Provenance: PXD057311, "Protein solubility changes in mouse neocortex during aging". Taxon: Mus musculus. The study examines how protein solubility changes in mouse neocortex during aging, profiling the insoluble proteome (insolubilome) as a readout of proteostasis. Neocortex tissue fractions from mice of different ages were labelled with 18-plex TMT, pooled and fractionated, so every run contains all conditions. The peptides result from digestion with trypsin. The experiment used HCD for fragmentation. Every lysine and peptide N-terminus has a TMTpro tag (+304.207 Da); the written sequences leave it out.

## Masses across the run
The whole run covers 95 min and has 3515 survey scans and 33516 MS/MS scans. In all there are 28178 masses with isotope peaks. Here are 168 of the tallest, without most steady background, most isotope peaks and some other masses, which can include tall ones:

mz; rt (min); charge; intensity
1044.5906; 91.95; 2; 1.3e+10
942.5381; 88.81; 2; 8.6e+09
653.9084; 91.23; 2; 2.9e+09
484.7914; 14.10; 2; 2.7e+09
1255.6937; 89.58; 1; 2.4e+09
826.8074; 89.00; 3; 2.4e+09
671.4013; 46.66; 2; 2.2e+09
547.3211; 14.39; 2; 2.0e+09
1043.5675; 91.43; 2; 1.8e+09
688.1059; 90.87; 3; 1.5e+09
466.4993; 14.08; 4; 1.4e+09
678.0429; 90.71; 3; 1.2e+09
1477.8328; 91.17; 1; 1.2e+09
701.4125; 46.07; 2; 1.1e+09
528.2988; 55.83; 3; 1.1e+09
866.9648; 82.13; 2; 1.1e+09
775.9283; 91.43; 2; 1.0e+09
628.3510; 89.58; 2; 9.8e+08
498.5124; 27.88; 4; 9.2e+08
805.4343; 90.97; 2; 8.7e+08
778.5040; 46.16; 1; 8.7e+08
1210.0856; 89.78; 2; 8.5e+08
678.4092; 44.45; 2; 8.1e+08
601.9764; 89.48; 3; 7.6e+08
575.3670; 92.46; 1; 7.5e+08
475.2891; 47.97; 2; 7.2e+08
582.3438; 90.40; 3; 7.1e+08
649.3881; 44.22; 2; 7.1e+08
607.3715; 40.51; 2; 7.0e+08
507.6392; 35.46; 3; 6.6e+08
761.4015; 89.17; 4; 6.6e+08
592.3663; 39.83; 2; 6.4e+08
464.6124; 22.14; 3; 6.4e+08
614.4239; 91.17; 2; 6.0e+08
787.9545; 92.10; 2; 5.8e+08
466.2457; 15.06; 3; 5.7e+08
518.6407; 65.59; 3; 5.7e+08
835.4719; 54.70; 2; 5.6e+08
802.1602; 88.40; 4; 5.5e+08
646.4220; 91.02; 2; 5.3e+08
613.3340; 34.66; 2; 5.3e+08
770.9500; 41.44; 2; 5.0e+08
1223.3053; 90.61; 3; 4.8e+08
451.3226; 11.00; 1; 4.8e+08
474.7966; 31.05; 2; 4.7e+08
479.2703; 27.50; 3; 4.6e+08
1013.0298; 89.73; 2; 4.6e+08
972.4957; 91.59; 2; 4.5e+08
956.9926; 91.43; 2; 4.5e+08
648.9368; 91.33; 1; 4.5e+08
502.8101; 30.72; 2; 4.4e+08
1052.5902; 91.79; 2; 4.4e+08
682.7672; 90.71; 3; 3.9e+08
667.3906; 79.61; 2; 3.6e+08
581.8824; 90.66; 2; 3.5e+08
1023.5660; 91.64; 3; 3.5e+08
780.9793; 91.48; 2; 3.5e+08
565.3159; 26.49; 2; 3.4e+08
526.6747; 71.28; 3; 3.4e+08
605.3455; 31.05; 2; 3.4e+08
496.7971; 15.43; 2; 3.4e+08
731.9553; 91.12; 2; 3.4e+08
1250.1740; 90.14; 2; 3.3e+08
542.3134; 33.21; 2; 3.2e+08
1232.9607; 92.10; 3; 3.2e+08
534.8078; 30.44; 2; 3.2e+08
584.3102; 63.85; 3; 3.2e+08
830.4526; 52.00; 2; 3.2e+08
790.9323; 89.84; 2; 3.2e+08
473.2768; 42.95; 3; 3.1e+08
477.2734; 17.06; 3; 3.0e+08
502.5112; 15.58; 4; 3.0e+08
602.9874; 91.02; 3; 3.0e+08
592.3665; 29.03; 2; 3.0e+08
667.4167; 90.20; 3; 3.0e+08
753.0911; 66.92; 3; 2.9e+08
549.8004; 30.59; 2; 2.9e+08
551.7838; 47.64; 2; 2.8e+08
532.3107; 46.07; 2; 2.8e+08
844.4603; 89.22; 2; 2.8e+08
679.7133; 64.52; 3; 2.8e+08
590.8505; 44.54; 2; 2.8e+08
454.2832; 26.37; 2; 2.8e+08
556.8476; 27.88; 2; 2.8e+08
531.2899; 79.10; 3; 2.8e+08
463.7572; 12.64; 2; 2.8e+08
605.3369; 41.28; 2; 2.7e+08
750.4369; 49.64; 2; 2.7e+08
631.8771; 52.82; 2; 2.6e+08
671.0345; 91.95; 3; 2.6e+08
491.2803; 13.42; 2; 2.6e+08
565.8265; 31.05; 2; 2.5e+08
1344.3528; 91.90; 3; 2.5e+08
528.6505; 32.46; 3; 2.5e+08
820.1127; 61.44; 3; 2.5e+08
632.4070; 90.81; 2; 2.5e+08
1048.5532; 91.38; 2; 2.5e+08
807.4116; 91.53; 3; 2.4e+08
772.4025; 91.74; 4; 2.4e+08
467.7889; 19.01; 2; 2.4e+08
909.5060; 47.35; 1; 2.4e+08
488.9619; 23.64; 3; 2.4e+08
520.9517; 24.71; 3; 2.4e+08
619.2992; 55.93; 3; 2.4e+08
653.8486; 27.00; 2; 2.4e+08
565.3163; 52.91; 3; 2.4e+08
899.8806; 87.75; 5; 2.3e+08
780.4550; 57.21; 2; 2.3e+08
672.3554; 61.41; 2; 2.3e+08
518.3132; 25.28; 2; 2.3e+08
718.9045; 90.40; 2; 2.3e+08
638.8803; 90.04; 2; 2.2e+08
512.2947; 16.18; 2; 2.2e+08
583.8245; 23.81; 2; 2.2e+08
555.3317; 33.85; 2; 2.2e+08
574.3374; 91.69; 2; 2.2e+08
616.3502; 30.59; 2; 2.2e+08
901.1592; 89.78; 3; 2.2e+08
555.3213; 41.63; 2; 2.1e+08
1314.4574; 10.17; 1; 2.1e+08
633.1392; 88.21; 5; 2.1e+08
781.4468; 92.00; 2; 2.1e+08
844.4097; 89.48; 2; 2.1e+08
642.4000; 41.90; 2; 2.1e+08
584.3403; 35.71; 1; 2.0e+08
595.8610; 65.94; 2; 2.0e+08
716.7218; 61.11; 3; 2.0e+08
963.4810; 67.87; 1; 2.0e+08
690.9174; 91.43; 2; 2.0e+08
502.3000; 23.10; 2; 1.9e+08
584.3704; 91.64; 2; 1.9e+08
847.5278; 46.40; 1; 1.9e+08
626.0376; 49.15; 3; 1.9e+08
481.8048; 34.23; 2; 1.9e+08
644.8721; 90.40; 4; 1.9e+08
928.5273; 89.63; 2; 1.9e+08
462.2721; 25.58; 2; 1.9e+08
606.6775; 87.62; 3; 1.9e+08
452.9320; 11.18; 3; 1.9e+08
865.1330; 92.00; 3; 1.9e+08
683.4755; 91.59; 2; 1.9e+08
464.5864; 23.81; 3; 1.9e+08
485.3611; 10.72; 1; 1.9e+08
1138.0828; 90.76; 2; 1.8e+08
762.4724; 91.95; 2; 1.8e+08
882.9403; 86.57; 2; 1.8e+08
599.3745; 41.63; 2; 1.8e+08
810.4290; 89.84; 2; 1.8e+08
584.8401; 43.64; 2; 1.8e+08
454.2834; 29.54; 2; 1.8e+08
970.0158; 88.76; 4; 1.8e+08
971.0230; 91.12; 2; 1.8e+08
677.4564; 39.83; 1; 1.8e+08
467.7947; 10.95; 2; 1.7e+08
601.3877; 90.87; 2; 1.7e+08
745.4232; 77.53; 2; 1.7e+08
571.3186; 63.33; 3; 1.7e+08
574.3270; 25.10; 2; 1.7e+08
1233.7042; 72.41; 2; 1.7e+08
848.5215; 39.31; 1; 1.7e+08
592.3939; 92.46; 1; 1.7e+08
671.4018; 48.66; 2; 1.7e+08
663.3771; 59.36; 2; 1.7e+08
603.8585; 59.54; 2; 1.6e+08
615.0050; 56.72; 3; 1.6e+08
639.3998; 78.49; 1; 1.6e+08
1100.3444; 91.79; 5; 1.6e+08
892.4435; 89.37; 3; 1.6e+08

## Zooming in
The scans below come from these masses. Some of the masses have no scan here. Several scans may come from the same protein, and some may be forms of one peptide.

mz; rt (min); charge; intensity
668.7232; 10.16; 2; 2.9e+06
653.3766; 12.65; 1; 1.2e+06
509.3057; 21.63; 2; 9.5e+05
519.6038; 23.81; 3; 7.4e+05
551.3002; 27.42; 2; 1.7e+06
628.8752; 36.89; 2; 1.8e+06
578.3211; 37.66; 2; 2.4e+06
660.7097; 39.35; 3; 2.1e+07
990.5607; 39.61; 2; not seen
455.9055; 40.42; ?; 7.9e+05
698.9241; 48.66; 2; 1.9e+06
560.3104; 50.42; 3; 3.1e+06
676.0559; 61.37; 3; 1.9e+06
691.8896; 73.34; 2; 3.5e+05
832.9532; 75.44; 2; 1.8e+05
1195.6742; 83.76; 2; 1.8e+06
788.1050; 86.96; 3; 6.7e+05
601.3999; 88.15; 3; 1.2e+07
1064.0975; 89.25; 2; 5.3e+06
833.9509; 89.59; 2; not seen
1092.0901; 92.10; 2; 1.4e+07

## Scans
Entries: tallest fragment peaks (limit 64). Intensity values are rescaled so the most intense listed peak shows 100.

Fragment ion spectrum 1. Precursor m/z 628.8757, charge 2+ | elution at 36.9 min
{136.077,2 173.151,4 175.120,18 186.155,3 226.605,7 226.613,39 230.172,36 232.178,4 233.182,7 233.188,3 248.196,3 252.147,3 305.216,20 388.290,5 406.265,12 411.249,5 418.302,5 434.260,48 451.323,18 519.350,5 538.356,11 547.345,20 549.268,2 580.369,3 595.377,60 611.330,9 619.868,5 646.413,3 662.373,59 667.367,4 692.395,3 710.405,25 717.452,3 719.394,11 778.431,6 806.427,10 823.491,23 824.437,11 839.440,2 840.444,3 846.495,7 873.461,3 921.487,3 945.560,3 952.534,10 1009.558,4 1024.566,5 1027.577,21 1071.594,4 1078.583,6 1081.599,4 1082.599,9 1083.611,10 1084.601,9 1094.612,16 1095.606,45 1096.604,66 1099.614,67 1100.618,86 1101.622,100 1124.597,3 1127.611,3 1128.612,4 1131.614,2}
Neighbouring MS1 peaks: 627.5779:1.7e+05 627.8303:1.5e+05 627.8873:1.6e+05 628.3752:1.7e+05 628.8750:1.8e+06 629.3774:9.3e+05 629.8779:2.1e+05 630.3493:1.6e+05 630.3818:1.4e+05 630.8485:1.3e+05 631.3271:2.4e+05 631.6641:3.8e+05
Top candidate: LEVAEVHR
Certainty: 40%
Alternatives: LVEAEVHR, 35%; another sequence or form, 25%
Annotated peaks, taking the likeliest candidate:
m/z 175.120: y1
m/z 305.216: cleaved tag
m/z 411.249: y3
m/z 418.302: b1
m/z 519.350: a2
m/z 547.345: b2
m/z 611.330: y5
m/z 619.868: p-H2O^2
m/z 646.413: b3
m/z 692.395: y6-H2O
m/z 710.405: y6
m/z 717.452: b4
m/z 839.440: y7
m/z 846.495: b5
m/z 945.560: b6

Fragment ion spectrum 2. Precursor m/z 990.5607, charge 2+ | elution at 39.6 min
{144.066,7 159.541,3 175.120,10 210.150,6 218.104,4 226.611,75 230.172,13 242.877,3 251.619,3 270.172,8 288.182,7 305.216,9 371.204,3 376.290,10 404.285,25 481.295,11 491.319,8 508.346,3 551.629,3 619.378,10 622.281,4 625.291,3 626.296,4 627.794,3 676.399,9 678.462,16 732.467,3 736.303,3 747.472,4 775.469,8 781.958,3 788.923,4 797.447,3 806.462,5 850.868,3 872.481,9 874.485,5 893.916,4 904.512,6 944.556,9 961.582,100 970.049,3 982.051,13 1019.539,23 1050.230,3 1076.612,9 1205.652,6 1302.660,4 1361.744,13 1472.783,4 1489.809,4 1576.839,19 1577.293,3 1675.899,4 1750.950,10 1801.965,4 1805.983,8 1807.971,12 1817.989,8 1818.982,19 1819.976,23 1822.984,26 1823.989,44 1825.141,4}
Top candidate: VSQGVEDGPEAKR
Certainty: 99%
Protein: SUMO-activating enzyme subunit 1 (Sae1, Q9R1T2)
Annotated peaks:
m/z 175.120: y1
m/z 305.216: cleaved tag
m/z 376.290: a1
m/z 404.285: b1
m/z 481.295: y6^2
m/z 491.319: b2
m/z 619.378: b3
m/z 676.399: b4
m/z 678.462: y3
m/z 747.472: a5
m/z 775.469: b5
m/z 788.923: y12^2
m/z 904.512: b6
m/z 944.556: y6-NH3
m/z 961.582: y6
m/z 982.051: p-NH3^2
m/z 1019.539: b7
m/z 1076.612: y7
m/z 1205.652: y8
m/z 1302.660: b10
m/z 1361.744: y10
m/z 1472.783: y11-NH3
m/z 1489.809: y11
m/z 1576.839: y12

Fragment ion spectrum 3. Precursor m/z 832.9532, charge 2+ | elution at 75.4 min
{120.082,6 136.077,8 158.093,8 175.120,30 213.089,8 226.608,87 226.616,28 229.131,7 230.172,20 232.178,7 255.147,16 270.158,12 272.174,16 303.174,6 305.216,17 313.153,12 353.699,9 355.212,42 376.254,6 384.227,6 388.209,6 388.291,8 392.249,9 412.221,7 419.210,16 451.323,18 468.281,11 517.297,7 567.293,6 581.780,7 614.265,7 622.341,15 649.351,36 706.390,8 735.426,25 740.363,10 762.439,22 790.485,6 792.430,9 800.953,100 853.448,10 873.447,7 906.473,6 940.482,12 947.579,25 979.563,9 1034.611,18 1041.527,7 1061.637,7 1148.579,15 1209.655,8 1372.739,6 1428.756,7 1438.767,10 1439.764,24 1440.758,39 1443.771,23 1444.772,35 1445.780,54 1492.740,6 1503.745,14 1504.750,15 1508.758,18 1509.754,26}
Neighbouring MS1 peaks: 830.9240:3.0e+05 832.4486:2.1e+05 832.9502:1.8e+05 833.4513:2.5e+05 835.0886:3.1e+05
Top candidate: STELVLSPDM(ox)PR
Certainty: 99%
Protein: RB1-inducible coiled-coil protein 1 (Rb1cc1, Q9ESK9)
Annotated peaks:
m/z 158.093: y1-NH3
m/z 175.120: y1
m/z 255.147: y2-NH3
m/z 272.174: y2
m/z 305.216: cleaved tag
m/z 355.212: y3-CH4SO
m/z 392.249: b1
m/z 419.210: y3
m/z 567.293: y5-CH4SO
m/z 614.265: y5-NH3
m/z 622.341: b3
m/z 735.426: b4
m/z 800.953: p-CH4SO^2
m/z 947.579: b6
m/z 979.563: y9-CH4SO
m/z 1034.611: b7
m/z 1209.655: y11-CH4SO

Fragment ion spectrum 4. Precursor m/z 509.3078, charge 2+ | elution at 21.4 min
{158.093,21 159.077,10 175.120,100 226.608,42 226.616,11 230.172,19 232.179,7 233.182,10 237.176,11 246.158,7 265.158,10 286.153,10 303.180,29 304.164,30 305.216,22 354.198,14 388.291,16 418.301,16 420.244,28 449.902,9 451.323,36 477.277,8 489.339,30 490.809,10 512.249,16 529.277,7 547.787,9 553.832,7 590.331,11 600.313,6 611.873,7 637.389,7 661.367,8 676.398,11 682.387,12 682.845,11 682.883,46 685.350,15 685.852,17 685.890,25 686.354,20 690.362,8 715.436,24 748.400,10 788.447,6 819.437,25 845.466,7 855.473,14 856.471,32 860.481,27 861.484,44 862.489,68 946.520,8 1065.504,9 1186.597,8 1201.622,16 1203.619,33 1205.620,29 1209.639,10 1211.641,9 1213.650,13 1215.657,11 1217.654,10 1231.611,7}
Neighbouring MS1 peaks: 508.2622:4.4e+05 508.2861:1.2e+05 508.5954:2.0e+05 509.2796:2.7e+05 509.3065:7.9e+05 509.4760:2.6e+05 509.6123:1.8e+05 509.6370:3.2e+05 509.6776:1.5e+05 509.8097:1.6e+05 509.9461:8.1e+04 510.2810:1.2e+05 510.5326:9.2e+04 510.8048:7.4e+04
Top candidate: LAEPGAR
Certainty: 55%
Alternatives: LAPEGAR, 40%
Protein: Ring finger protein 39 (Rnf39, A2RT81), if the peptide is right
Annotated peaks, taking the likeliest candidate:
m/z 158.093: y1-NH3
m/z 175.120: y1
m/z 246.158: y2
m/z 286.153: y3-NH3
m/z 303.180: y3
m/z 305.216: cleaved tag
m/z 418.301: b1
m/z 489.339: b2
m/z 512.249: y5-NH3
m/z 529.277: y5
m/z 600.313: y6
m/z 715.436: b4
Another precursor seems to contribute: RMDASASAASVR (3+), giving y6 590.331, y7 661.367, y8 748.400, y9 819.437, y11 1065.504

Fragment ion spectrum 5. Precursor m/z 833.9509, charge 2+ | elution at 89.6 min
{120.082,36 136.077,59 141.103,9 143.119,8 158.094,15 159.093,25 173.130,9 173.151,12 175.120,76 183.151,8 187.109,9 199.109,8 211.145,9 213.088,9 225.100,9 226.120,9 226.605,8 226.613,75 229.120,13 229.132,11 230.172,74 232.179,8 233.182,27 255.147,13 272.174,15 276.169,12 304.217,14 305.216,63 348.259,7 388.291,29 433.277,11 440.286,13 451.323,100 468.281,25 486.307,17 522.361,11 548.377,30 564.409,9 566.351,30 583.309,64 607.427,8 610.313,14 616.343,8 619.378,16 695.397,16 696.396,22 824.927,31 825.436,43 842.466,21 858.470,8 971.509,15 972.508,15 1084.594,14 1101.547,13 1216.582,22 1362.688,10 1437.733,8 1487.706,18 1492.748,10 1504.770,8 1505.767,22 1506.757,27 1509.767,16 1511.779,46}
Top candidate: YDIEFEDK
Certainty: 99%
Protein: Neural cell adhesion molecule L1 (L1cam, P11627)
Annotated peaks:
m/z 120.082: imm(F)
m/z 136.077: imm(Y)
m/z 305.216: cleaved tag
m/z 440.286: a1
m/z 451.323: y1
m/z 468.281: b1
m/z 566.351: y2
m/z 583.309: b2
m/z 695.397: y3
m/z 696.396: b3
m/z 825.436: b4
m/z 842.466: y4
m/z 971.509: y5
m/z 972.508: b5
m/z 1084.594: y6
m/z 1101.547: b6
m/z 1216.582: b7

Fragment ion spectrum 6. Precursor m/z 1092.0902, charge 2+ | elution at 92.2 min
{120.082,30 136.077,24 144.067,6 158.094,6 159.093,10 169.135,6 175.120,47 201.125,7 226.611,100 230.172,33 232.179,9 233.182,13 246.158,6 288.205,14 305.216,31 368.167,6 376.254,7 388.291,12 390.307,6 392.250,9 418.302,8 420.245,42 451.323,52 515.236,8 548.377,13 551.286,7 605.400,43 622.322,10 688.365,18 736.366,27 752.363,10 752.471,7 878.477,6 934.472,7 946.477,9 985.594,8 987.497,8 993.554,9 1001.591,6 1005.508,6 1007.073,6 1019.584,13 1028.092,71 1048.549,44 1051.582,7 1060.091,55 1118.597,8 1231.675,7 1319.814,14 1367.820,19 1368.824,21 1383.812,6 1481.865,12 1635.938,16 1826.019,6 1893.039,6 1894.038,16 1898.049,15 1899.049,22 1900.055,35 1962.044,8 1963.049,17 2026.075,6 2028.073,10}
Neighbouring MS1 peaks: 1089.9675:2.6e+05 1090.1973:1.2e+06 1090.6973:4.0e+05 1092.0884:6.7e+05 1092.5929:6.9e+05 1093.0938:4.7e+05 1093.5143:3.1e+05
Top candidate: DMANPTALLLSAVM(ox)M(ox)LR
Certainty: 99%
Protein: Isocitrate dehydrogenase [NAD] subunit alpha, mitochondrial (Idh3a, Q9D6R2)
Annotated peaks:
m/z 158.094: y1-NH3
m/z 175.120: y1
m/z 288.205: y2
m/z 305.216: cleaved tag
m/z 392.250: a1
m/z 420.245: b1
m/z 551.286: b2
m/z 622.322: b3
m/z 736.366: b4
m/z 934.472: b6
m/z 987.497: b7-H2O
m/z 1001.591: y9-CH4SO
m/z 1005.508: b7
m/z 1048.549: y9-NH3
m/z 1060.091: p-CH4SO^2
m/z 1118.597: b8
m/z 1231.675: b9
m/z 1383.812: y13-CH4SO

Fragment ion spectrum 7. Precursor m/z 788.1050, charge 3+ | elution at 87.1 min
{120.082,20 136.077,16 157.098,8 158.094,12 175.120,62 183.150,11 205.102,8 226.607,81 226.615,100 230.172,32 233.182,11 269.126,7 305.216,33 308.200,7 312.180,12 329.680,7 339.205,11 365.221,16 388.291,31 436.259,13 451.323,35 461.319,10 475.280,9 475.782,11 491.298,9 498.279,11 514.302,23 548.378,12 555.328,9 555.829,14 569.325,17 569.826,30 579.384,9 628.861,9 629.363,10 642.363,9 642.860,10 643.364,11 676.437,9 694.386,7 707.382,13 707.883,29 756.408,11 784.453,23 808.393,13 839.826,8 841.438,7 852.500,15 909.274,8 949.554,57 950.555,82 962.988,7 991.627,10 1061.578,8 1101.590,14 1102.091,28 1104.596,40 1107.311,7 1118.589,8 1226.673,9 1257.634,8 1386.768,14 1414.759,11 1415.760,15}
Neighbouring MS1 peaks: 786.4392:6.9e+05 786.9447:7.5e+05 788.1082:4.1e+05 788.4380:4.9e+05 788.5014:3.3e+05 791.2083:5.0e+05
Top candidate: RPPPEQQFEPPLQPLER
Certainty: 99%
Protein: 2-aminoethanethiol dioxygenase (Ado, Q6PDY2)
Annotated peaks:
m/z 120.082: imm(F)
m/z 158.094: y1-NH3
m/z 175.120: y1
m/z 305.216: cleaved tag
m/z 308.200: internal PPL
m/z 339.205: internal PLQ
m/z 436.259: internal PPLQ
m/z 461.319: b1
m/z 475.280: y8^2
m/z 514.302: y4
m/z 569.325: b7^2
m/z 642.363: y5
m/z 642.860: b8^2
m/z 643.364: b8^2+i
m/z 707.382: b9^2
m/z 852.500: y7
m/z 949.554: y8
m/z 1061.578: y9-NH3

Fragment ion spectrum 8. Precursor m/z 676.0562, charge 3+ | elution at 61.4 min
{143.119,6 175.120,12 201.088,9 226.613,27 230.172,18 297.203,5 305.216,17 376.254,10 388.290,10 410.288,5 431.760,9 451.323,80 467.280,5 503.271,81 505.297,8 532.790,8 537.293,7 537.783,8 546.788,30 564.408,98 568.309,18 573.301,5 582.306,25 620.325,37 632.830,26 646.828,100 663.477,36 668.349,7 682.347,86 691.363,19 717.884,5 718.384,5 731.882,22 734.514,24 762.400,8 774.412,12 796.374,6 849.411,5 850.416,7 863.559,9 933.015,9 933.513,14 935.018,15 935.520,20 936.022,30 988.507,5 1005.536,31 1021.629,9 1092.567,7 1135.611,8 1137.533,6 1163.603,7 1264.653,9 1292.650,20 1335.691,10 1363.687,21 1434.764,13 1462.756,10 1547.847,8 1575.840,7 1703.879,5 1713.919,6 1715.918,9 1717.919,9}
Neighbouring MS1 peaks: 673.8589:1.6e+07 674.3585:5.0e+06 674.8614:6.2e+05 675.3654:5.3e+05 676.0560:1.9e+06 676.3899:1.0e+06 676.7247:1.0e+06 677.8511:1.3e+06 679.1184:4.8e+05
Top candidate: RSENVDSAEAVLK
Certainty: 99%
Protein: Contactin-associated protein-like 4 (Cntnap4, Q99P47)
Annotated peaks:
m/z 201.088: internal AE
m/z 305.216: cleaved tag
m/z 451.323: y1
m/z 503.271: b6^2
m/z 537.783: b7-H2O^2
m/z 546.788: b7^2
m/z 564.408: y2
m/z 573.301: b8-H2O^2
m/z 582.306: b8^2
m/z 646.828: b9^2
m/z 663.477: y3
m/z 682.347: b10^2
m/z 731.882: b11^2
m/z 734.514: y4
m/z 774.412: b4-NH3
m/z 863.559: y5
m/z 988.507: b6-NH3
m/z 1005.536: b6
m/z 1021.629: y7
m/z 1092.567: b7
m/z 1135.611: a8
m/z 1163.603: b8
m/z 1264.653: a9
m/z 1292.650: b9
m/z 1335.691: a10
m/z 1363.687: b10
m/z 1434.764: a11
m/z 1462.756: b11
m/z 1547.847: y12-H2O
m/z 1575.840: b12

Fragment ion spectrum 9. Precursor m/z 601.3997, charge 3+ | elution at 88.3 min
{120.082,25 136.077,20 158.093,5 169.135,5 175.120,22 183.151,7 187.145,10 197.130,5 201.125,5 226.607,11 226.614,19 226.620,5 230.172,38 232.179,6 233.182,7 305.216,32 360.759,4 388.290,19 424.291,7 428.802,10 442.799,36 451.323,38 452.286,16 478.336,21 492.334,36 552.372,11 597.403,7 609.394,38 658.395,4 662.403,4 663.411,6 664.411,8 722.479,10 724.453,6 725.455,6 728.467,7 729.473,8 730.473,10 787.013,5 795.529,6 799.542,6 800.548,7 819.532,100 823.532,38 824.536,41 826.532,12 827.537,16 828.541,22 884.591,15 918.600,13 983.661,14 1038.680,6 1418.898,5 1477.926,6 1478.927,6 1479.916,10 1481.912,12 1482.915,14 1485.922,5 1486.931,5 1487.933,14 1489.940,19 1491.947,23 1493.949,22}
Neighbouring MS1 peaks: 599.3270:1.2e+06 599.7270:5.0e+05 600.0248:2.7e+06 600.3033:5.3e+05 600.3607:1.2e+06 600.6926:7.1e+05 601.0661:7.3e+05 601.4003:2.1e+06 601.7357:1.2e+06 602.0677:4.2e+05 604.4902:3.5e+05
Top candidate: FKVPLGTK
Certainty: 99%
Protein: RB1-inducible coiled-coil protein 1 (Rb1cc1, Q9ESK9)
Annotated peaks:
m/z 120.082: imm(F)
m/z 305.216: cleaved tag
m/z 424.291: a1
m/z 442.799: b2^2
m/z 451.323: y1
m/z 452.286: b1
m/z 492.334: b3^2
m/z 552.372: y2
m/z 597.403: b5^2
m/z 609.394: y3
m/z 722.479: y4
m/z 819.532: y5
m/z 884.591: b2
m/z 918.600: y6
m/z 983.661: b3

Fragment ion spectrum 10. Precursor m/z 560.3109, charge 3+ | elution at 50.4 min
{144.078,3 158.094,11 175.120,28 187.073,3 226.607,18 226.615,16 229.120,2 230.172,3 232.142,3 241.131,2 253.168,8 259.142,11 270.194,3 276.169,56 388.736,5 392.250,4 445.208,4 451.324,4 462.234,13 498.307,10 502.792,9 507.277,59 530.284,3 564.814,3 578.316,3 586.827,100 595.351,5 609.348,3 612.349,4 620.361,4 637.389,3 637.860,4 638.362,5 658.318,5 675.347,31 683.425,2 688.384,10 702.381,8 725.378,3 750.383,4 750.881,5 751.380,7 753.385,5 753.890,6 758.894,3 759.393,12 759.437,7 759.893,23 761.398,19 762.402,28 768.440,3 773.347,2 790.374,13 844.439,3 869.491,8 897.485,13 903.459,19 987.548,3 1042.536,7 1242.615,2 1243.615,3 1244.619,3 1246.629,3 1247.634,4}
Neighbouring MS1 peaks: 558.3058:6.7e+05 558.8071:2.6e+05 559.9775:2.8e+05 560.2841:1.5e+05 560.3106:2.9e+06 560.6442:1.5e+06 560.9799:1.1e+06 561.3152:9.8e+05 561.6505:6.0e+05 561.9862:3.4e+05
Top candidate: SDLRLDNVGETR
Certainty: 99%
Protein: Voltage-gated delayed rectifier potassium channel KCNH1 (Kcnh1, Q60603)
Annotated peaks:
m/z 158.094: y1-NH3
m/z 175.120: y1
m/z 187.073: internal GE
m/z 229.120: internal DL
m/z 259.142: y2-NH3
m/z 270.194: internal LR
m/z 276.169: y2
m/z 388.736: b4^2
m/z 392.250: b1
m/z 445.208: y4-NH3
m/z 462.234: y4
m/z 498.307: internal DLRL
m/z 502.792: b6^2
m/z 507.277: b2
m/z 530.284: y9^2
m/z 578.316: y10-NH3^2
m/z 586.827: y10^2
m/z 609.348: b8^2
m/z 620.361: b3
m/z 637.860: b9^2
m/z 638.362: b9^2+i
m/z 658.318: y6-NH3
m/z 675.347: y6
m/z 702.381: b10^2
m/z 759.437: b4-NH3
m/z 773.347: y7-NH3
m/z 790.374: y7
m/z 903.459: y8
m/z 987.548: b6-NH3
m/z 1042.536: y9-NH3

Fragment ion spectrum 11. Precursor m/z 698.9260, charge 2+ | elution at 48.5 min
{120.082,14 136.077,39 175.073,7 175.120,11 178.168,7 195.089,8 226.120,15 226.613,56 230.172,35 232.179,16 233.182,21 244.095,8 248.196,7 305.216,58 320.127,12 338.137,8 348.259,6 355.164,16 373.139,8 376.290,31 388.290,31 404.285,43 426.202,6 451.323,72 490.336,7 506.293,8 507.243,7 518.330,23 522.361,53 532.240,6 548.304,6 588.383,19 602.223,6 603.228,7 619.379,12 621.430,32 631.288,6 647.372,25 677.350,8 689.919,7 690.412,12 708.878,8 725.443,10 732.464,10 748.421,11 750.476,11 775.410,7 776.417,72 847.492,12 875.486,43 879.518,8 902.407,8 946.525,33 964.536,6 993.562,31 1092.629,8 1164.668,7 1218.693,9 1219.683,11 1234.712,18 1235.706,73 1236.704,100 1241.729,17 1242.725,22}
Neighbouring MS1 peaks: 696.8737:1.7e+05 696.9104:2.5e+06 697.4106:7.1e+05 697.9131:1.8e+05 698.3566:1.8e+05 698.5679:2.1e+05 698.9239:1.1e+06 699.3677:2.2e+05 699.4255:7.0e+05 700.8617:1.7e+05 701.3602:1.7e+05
Top candidate: VNEEVAK
Certainty: 99%
Protein: E3 ubiquitin-protein ligase TRIM37 (Trim37, Q6PCX9)
Annotated peaks:
m/z 305.216: cleaved tag
m/z 373.139: internal NEE
m/z 376.290: a1
m/z 404.285: b1
m/z 451.323: y1
m/z 490.336: a2
m/z 518.330: b2
m/z 522.361: y2
m/z 619.379: a3
m/z 621.430: y3
m/z 647.372: b3
m/z 689.919: p-H2O^2
m/z 690.412: p-NH3^2
m/z 732.464: y4-H2O
m/z 748.421: a4
m/z 750.476: y4
m/z 776.417: b4
m/z 847.492: a5
m/z 875.486: b5
m/z 879.518: y5
m/z 946.525: b6
m/z 993.562: y6

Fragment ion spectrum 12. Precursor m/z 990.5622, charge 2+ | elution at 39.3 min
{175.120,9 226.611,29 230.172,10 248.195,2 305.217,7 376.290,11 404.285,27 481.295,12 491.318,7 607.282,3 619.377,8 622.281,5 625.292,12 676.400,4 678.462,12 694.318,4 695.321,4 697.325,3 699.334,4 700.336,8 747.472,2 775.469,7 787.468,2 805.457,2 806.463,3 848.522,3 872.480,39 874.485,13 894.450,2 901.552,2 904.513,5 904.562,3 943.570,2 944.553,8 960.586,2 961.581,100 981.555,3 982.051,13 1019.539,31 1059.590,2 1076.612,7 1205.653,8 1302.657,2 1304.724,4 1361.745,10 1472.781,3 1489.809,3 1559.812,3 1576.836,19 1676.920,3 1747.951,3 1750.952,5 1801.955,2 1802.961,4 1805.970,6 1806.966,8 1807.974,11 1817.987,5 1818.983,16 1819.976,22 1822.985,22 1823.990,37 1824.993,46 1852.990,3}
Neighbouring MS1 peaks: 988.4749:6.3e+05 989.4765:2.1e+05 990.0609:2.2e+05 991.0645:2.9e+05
Same precursor as scan 2 and at about the same time. The peaks in common include scan 2's y3, y6, y6^2, y7, y8, y10, y11 and y12.
Top candidate: VSQGVEDGPEAKR
Certainty: 99%
Protein: SUMO-activating enzyme subunit 1 (Sae1, Q9R1T2)
Annotated peaks:
m/z 175.120: y1
m/z 305.217: cleaved tag
m/z 376.290: a1
m/z 404.285: b1
m/z 481.295: y6^2
m/z 491.318: b2
m/z 619.377: b3
m/z 676.400: b4
m/z 678.462: y3
m/z 747.472: a5
m/z 775.469: b5
m/z 904.513: b6
m/z 904.562: y5
m/z 943.570: y6-H2O
m/z 944.553: y6-NH3
m/z 961.581: y6
m/z 981.555: p-H2O^2
m/z 982.051: p-NH3^2
m/z 1019.539: b7
m/z 1059.590: y7-NH3
m/z 1076.612: y7
m/z 1205.653: y8
m/z 1302.657: b10
m/z 1304.724: y9
m/z 1361.745: y10
m/z 1472.781: y11-NH3
m/z 1489.809: y11
m/z 1559.812: y12-NH3
m/z 1576.836: y12

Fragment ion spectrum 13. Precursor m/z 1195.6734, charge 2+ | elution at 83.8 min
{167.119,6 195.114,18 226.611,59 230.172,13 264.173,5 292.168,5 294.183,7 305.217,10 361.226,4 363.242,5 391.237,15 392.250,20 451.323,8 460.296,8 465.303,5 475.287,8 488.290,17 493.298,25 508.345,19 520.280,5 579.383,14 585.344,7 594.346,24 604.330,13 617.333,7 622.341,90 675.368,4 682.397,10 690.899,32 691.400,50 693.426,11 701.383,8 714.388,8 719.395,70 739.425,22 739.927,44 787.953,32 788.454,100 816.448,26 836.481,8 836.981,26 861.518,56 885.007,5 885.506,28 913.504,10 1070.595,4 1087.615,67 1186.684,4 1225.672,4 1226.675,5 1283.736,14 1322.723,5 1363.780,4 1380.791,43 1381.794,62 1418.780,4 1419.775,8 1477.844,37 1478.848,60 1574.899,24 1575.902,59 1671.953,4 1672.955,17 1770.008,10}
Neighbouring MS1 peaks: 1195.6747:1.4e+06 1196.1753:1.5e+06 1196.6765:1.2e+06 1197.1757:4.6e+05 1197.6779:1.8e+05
Top candidate: STEPPPPPPVPEPANAGK
Certainty: 99%
Protein: General transcription factor II-I (Gtf2i, Q9ESZ8)
Annotated peaks:
m/z 167.119: internal PP-CO
m/z 195.114: internal PP
m/z 292.168: internal PPP
m/z 294.183: internal PPV
m/z 305.217: cleaved tag
m/z 391.237: internal PPPV
m/z 392.250: b1
m/z 451.323: y1
m/z 465.303: a2
m/z 475.287: b2-H2O
m/z 488.290: internal PPPPV
m/z 493.298: b2
m/z 508.345: y2
m/z 520.280: internal PPVPE
m/z 579.383: y3
m/z 585.344: internal PPPPPV
m/z 594.346: a3
m/z 604.330: b3-H2O
m/z 617.333: internal PPPVPE
m/z 622.341: b3
m/z 690.899: y11^2
m/z 691.400: a4
m/z 693.426: y4
m/z 701.383: b4-H2O
m/z 719.395: b4
m/z 739.425: y12^2
m/z 787.953: y13^2
m/z 788.454: a5
m/z 816.448: b5
m/z 836.481: y14^2
m/z 861.518: y6
m/z 885.007: y15^2
m/z 885.506: a6
m/z 913.504: b6
m/z 1070.595: y8-NH3
m/z 1087.615: y8
m/z 1186.684: y9
m/z 1283.736: y10
m/z 1380.791: y11
m/z 1381.794: y11+i
m/z 1477.844: y12
m/z 1478.848: y12+i
m/z 1574.899: y13
m/z 1671.953: y14

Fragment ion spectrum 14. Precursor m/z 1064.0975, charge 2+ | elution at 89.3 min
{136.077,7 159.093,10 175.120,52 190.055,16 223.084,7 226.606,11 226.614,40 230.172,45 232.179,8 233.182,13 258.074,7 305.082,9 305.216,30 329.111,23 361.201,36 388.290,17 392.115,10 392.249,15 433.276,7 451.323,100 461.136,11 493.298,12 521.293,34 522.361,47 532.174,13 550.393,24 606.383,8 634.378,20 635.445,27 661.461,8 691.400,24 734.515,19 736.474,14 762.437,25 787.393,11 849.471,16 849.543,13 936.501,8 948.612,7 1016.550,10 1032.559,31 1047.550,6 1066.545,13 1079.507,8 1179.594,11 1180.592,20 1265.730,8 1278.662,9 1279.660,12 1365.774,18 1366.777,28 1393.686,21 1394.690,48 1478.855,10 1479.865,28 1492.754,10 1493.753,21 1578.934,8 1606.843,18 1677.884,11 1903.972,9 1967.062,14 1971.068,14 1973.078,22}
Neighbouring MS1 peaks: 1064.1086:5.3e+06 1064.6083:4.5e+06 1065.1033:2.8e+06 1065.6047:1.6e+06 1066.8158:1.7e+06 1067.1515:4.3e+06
Top candidate: SELGASSENVDVIAK
Certainty: 99%
Protein: Nondiscriminating glutamyl-tRNA synthetase EARS2, mitochondrial (Ears2, Q9CXJ1)
Annotated peaks:
m/z 305.216: cleaved tag
m/z 392.249: b1
m/z 451.323: y1
m/z 493.298: a2
m/z 521.293: b2
m/z 522.361: y2
m/z 606.383: a3
m/z 634.378: b3
m/z 635.445: y3
m/z 691.400: b4
m/z 734.515: y4
m/z 762.437: b5
m/z 849.471: b6
m/z 849.543: y5
m/z 936.501: b7
m/z 948.612: y6
m/z 1179.594: b9
m/z 1278.662: b10
m/z 1279.660: b10+i
m/z 1365.774: y10
m/z 1366.777: y10+i
m/z 1393.686: b11
m/z 1492.754: b12

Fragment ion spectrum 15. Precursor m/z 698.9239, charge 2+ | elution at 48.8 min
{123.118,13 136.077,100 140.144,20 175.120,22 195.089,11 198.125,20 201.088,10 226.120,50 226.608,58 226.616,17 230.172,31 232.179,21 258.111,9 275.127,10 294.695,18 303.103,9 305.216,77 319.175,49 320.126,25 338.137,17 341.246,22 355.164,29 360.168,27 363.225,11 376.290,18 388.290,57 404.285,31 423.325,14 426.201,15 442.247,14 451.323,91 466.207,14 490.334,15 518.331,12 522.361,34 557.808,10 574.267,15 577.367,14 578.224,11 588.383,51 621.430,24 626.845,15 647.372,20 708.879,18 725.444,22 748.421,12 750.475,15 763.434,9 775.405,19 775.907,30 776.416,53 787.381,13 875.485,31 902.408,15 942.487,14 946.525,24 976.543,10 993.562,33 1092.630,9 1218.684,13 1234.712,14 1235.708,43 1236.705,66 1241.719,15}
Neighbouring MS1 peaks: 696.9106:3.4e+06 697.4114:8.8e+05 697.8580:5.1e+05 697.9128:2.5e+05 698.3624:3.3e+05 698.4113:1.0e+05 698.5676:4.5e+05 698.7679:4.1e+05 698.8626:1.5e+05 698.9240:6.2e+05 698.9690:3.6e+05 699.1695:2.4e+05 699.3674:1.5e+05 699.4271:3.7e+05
Same precursor as scan 11 and at about the same time. Shared peaks include that scan's b4, b5, b6, y1, y2, y3, y4 and y6.
Top candidate: VNEEVAK
Certainty: 99%
Protein: E3 ubiquitin-protein ligase TRIM37 (Trim37, Q6PCX9)
Annotated peaks:
m/z 305.216: cleaved tag
m/z 376.290: a1
m/z 404.285: b1
m/z 451.323: y1
m/z 490.334: a2
m/z 518.331: b2
m/z 522.361: y2
m/z 621.430: y3
m/z 647.372: b3
m/z 748.421: a4
m/z 750.475: y4
m/z 776.416: b4
m/z 875.485: b5
m/z 946.525: b6
m/z 976.543: y6-NH3
m/z 993.562: y6

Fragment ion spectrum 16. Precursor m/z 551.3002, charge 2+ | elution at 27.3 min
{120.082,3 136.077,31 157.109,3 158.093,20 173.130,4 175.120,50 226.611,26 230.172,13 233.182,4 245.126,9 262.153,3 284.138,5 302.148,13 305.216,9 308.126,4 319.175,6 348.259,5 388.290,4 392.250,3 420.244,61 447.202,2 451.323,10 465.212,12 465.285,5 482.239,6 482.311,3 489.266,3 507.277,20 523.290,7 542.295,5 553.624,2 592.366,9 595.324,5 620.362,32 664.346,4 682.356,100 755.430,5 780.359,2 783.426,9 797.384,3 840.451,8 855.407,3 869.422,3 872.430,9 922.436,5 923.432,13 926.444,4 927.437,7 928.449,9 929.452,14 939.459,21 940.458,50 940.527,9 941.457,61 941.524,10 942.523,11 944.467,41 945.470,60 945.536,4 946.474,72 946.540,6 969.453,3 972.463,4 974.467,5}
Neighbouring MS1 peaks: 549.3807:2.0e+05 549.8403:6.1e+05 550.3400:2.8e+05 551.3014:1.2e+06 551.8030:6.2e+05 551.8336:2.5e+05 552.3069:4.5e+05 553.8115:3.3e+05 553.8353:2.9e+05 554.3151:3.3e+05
Top candidate: DSLYGSR
Certainty: 99%
Protein: Glutaminyl-peptide cyclotransferase-like protein (Qpctl, Q8BH73) (or a close relative)
Annotated peaks:
m/z 136.077: imm(Y)
m/z 157.109: y1-H2O
m/z 158.093: y1-NH3
m/z 175.120: y1
m/z 245.126: y2-NH3
m/z 262.153: y2
m/z 302.148: y3-NH3
m/z 305.216: cleaved tag
m/z 308.126: internal YGS
m/z 319.175: y3
m/z 392.250: a1
m/z 420.244: b1
m/z 465.212: y4-NH3
m/z 482.239: y4
m/z 489.266: b2-H2O
m/z 507.277: b2
m/z 542.295: p-H2O^2
m/z 592.366: a3
m/z 595.324: y5
m/z 620.362: b3
m/z 664.346: y6-H2O
m/z 682.356: y6
m/z 755.430: a4
m/z 783.426: b4
m/z 840.451: b5

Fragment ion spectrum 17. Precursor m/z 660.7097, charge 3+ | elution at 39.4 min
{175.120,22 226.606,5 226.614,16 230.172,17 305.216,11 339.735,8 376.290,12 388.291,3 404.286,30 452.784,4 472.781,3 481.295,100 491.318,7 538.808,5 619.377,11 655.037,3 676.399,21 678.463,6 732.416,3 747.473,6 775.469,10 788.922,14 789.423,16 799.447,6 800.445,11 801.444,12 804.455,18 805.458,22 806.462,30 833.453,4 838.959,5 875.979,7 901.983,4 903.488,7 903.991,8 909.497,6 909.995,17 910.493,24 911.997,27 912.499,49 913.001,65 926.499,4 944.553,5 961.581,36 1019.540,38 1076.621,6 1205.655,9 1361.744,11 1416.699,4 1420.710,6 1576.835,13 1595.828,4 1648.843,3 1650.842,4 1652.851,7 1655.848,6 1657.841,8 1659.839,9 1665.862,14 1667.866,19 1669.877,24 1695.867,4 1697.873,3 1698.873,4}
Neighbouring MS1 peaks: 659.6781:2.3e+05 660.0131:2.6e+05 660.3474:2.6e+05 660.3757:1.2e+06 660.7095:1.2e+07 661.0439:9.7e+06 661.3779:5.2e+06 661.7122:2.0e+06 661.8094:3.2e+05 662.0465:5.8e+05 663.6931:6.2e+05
Same neutral mass as scan 2, at another charge and at about the same time. Recurring here: scan 2's y1, y3, y6, y6^2, y8, y10, y12 and y12^2.
Top candidate: VSQGVEDGPEAKR
Certainty: 99%
Protein: SUMO-activating enzyme subunit 1 (Sae1, Q9R1T2)
Annotated peaks:
m/z 175.120: y1
m/z 305.216: cleaved tag
m/z 339.735: y3^2
m/z 376.290: a1
m/z 404.286: b1
m/z 452.784: y5^2
m/z 472.781: y6-NH3^2
m/z 481.295: y6^2
m/z 491.318: b2
m/z 538.808: y7^2
m/z 619.377: b3
m/z 655.037: p-NH3^3
m/z 676.399: b4
m/z 678.463: y3
m/z 747.473: a5
m/z 775.469: b5
m/z 788.922: y12^2
m/z 789.423: y12^2+i
m/z 944.553: y6-NH3
m/z 961.581: y6
m/z 1019.540: b7
m/z 1205.655: y8
m/z 1361.744: y10
m/z 1576.835: y12

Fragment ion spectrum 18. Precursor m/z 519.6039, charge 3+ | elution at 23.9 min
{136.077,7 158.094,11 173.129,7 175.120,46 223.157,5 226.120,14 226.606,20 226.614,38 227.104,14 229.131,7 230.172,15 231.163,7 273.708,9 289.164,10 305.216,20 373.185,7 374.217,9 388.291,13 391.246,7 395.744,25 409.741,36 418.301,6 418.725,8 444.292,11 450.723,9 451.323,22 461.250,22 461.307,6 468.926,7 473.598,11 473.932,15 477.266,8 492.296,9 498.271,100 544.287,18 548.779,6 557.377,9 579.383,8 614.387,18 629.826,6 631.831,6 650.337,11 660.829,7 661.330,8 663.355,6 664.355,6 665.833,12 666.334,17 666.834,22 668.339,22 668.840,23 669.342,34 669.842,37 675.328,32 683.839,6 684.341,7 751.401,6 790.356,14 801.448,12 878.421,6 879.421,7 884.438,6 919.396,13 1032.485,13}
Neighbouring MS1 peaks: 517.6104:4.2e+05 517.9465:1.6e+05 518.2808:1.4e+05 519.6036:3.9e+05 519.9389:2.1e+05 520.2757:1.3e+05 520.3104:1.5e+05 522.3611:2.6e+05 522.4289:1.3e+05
Top candidate: RIEDMM(ox)SQAR
Certainty: 55%
Alternatives: RIEDM(ox)MSQAR, 40%
Protein: Huntingtin-interacting protein 1-related protein (Hip1r, Q9JKY5)
Annotated peaks, taking the likeliest candidate:
m/z 158.094: y1-NH3
m/z 175.120: y1
m/z 229.131: y2-NH3
m/z 231.163: b1^2
m/z 305.216: cleaved tag
m/z 374.217: y3
m/z 409.741: b4^2
m/z 461.250: y4
m/z 498.271: p-CH4SO^3
m/z 544.287: y5-CH4SO
m/z 548.779: b6^2
m/z 557.377: b2-NH3
m/z 675.328: y6-CH4SO
m/z 790.356: y7-CH4SO
m/z 801.448: b4-NH3
m/z 919.396: y8-CH4SO
m/z 1032.485: y9-CH4SO

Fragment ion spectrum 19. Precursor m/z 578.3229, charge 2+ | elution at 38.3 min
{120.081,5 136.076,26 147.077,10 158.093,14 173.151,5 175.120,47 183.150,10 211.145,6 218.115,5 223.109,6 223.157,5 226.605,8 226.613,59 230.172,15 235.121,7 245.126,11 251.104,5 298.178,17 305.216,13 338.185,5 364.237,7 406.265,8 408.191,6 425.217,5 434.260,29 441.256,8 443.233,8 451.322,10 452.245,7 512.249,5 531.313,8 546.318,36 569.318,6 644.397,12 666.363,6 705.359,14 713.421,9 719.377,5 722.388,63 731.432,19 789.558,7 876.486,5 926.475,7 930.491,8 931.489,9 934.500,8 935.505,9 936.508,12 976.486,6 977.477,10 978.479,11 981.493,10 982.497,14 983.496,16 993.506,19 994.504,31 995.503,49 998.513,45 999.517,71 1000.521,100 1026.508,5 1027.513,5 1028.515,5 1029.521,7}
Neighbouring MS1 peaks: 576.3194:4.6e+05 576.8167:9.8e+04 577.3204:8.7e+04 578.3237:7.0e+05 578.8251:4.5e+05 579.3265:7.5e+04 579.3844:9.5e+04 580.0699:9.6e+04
Top candidate: EPLSYSR
Certainty: 99%
Protein: ALK tyrosine kinase receptor (Alk, P97793)
Annotated peaks:
m/z 136.076: imm(Y)
m/z 158.093: y1-NH3
m/z 175.120: y1
m/z 245.126: y2-NH3
m/z 298.178: internal PLS
m/z 305.216: cleaved tag
m/z 406.265: a1
m/z 408.191: y3-NH3
m/z 425.217: y3
m/z 434.260: b1
m/z 512.249: y4
m/z 531.313: b2
m/z 569.318: p-H2O^2
m/z 644.397: b3
m/z 705.359: y6-NH3
m/z 713.421: b4-H2O
m/z 722.388: y6
m/z 731.432: b4
m/z 876.486: b5-H2O

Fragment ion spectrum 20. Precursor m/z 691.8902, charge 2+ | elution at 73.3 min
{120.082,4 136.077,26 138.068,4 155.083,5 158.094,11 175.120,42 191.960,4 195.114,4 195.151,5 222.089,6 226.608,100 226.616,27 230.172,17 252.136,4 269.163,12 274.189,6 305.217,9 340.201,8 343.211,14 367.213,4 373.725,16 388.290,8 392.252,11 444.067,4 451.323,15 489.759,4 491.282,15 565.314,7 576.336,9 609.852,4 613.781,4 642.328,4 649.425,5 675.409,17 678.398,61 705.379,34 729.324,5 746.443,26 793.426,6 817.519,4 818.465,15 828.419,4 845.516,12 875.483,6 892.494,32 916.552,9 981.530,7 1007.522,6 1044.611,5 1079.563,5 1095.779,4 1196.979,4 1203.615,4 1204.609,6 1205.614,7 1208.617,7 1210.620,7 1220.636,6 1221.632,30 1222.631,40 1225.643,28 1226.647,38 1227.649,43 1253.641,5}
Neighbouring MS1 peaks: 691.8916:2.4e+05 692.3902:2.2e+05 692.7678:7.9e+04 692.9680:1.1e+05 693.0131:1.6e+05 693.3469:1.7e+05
Top candidate: ADVDLYQVR
Certainty: 99%
Protein: 26S proteasome non-ATPase regulatory subunit 9 (Psmd9, Q9CR00)
Annotated peaks:
m/z 136.077: imm(Y)
m/z 158.094: y1-NH3
m/z 175.120: y1
m/z 274.189: y2
m/z 305.217: cleaved tag
m/z 491.282: b2
m/z 565.314: y4
m/z 678.398: y5
m/z 705.379: b4
m/z 793.426: y6
m/z 818.465: b5
m/z 892.494: y7
m/z 981.530: b6
m/z 1007.522: y8

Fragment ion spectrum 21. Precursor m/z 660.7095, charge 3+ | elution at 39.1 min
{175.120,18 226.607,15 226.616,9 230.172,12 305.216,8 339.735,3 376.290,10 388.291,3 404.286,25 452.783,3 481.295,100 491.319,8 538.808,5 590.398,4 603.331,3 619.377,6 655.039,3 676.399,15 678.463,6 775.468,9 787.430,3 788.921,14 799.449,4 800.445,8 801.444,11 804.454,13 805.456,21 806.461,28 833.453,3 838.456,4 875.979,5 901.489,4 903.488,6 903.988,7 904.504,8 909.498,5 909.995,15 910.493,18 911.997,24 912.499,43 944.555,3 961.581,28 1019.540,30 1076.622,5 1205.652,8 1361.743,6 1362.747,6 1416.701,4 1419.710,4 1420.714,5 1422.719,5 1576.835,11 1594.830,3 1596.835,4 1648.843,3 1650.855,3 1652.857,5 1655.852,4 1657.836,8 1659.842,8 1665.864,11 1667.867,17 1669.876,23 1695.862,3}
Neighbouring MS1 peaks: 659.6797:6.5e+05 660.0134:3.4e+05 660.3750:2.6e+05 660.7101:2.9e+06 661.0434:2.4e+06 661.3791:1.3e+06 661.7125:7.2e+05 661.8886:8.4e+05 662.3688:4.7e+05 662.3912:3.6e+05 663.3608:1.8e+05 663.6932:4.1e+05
The same neutral mass as scan 2, at another charge. The peaks in common include scan 2's y1, y3, y6, y6^2, y8, y10, y12 and y12^2.
Top candidate: VSQGVEDGPEAKR
Certainty: 99%
Protein: SUMO-activating enzyme subunit 1 (Sae1, Q9R1T2)
Annotated peaks:
m/z 175.120: y1
m/z 305.216: cleaved tag
m/z 339.735: y3^2
m/z 376.290: a1
m/z 404.286: b1
m/z 452.783: y5^2
m/z 481.295: y6^2
m/z 491.319: b2
m/z 538.808: y7^2
m/z 590.398: y2-NH3
m/z 603.331: y8^2
m/z 619.377: b3
m/z 655.039: p-NH3^3
m/z 676.399: b4
m/z 678.463: y3
m/z 775.468: b5
m/z 788.921: y12^2
m/z 904.504: b6
m/z 944.555: y6-NH3
m/z 961.581: y6
m/z 1019.540: b7
m/z 1205.652: y8
m/z 1361.743: y10
m/z 1362.747: y10+i
m/z 1576.835: y12

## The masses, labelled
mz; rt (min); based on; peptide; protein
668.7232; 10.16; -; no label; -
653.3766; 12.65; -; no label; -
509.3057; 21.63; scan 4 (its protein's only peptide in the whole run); LAEPGAR (uncertain); Rnf39, if the peptide is right (rests on one peptide)
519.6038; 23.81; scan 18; RIEDMM(ox)SQAR (site uncertain); Hip1r
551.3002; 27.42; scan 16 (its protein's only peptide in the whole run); DSLYGSR; Qpctl (or a close relative) (rests on one peptide)
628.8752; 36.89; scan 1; LEVAEVHR (only a guess); -
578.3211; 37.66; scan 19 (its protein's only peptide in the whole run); EPLSYSR; Alk (rests on one peptide)
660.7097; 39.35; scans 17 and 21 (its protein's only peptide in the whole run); VSQGVEDGPEAKR; Sae1 (rests on one peptide)
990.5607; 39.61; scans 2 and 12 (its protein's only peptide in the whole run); VSQGVEDGPEAKR; Sae1 (rests on one peptide)
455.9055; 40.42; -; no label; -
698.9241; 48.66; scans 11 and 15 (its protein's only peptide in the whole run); VNEEVAK; Trim37 (rests on one peptide)
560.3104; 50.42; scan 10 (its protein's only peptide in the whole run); SDLRLDNVGETR; Kcnh1 (rests on one peptide)
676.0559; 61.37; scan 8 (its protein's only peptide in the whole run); RSENVDSAEAVLK; Cntnap4 (rests on one peptide)
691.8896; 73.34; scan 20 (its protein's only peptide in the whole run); ADVDLYQVR; Psmd9 (rests on one peptide)
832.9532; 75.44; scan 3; STELVLSPDM(ox)PR; Rb1cc1
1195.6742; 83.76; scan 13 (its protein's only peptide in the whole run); STEPPPPPPVPEPANAGK; Gtf2i (rests on one peptide)
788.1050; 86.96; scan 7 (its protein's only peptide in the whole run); RPPPEQQFEPPLQPLER; Ado (rests on one peptide)
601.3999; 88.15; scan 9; FKVPLGTK; Rb1cc1
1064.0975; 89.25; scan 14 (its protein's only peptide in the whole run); SELGASSENVDVIAK; Ears2 (rests on one peptide)
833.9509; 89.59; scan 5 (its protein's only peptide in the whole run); YDIEFEDK; L1cam (rests on one peptide)
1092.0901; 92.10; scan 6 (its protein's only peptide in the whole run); DMANPTALLLSAVM(ox)M(ox)LR; Idh3a (rests on one peptide)

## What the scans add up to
- Scans 3 and 9: 2 peptides of RB1-inducible coiled-coil protein 1 (Rb1cc1, Q9ESK9). These scans cover residues 237-248 and 1568-1575 of its 1588 residues.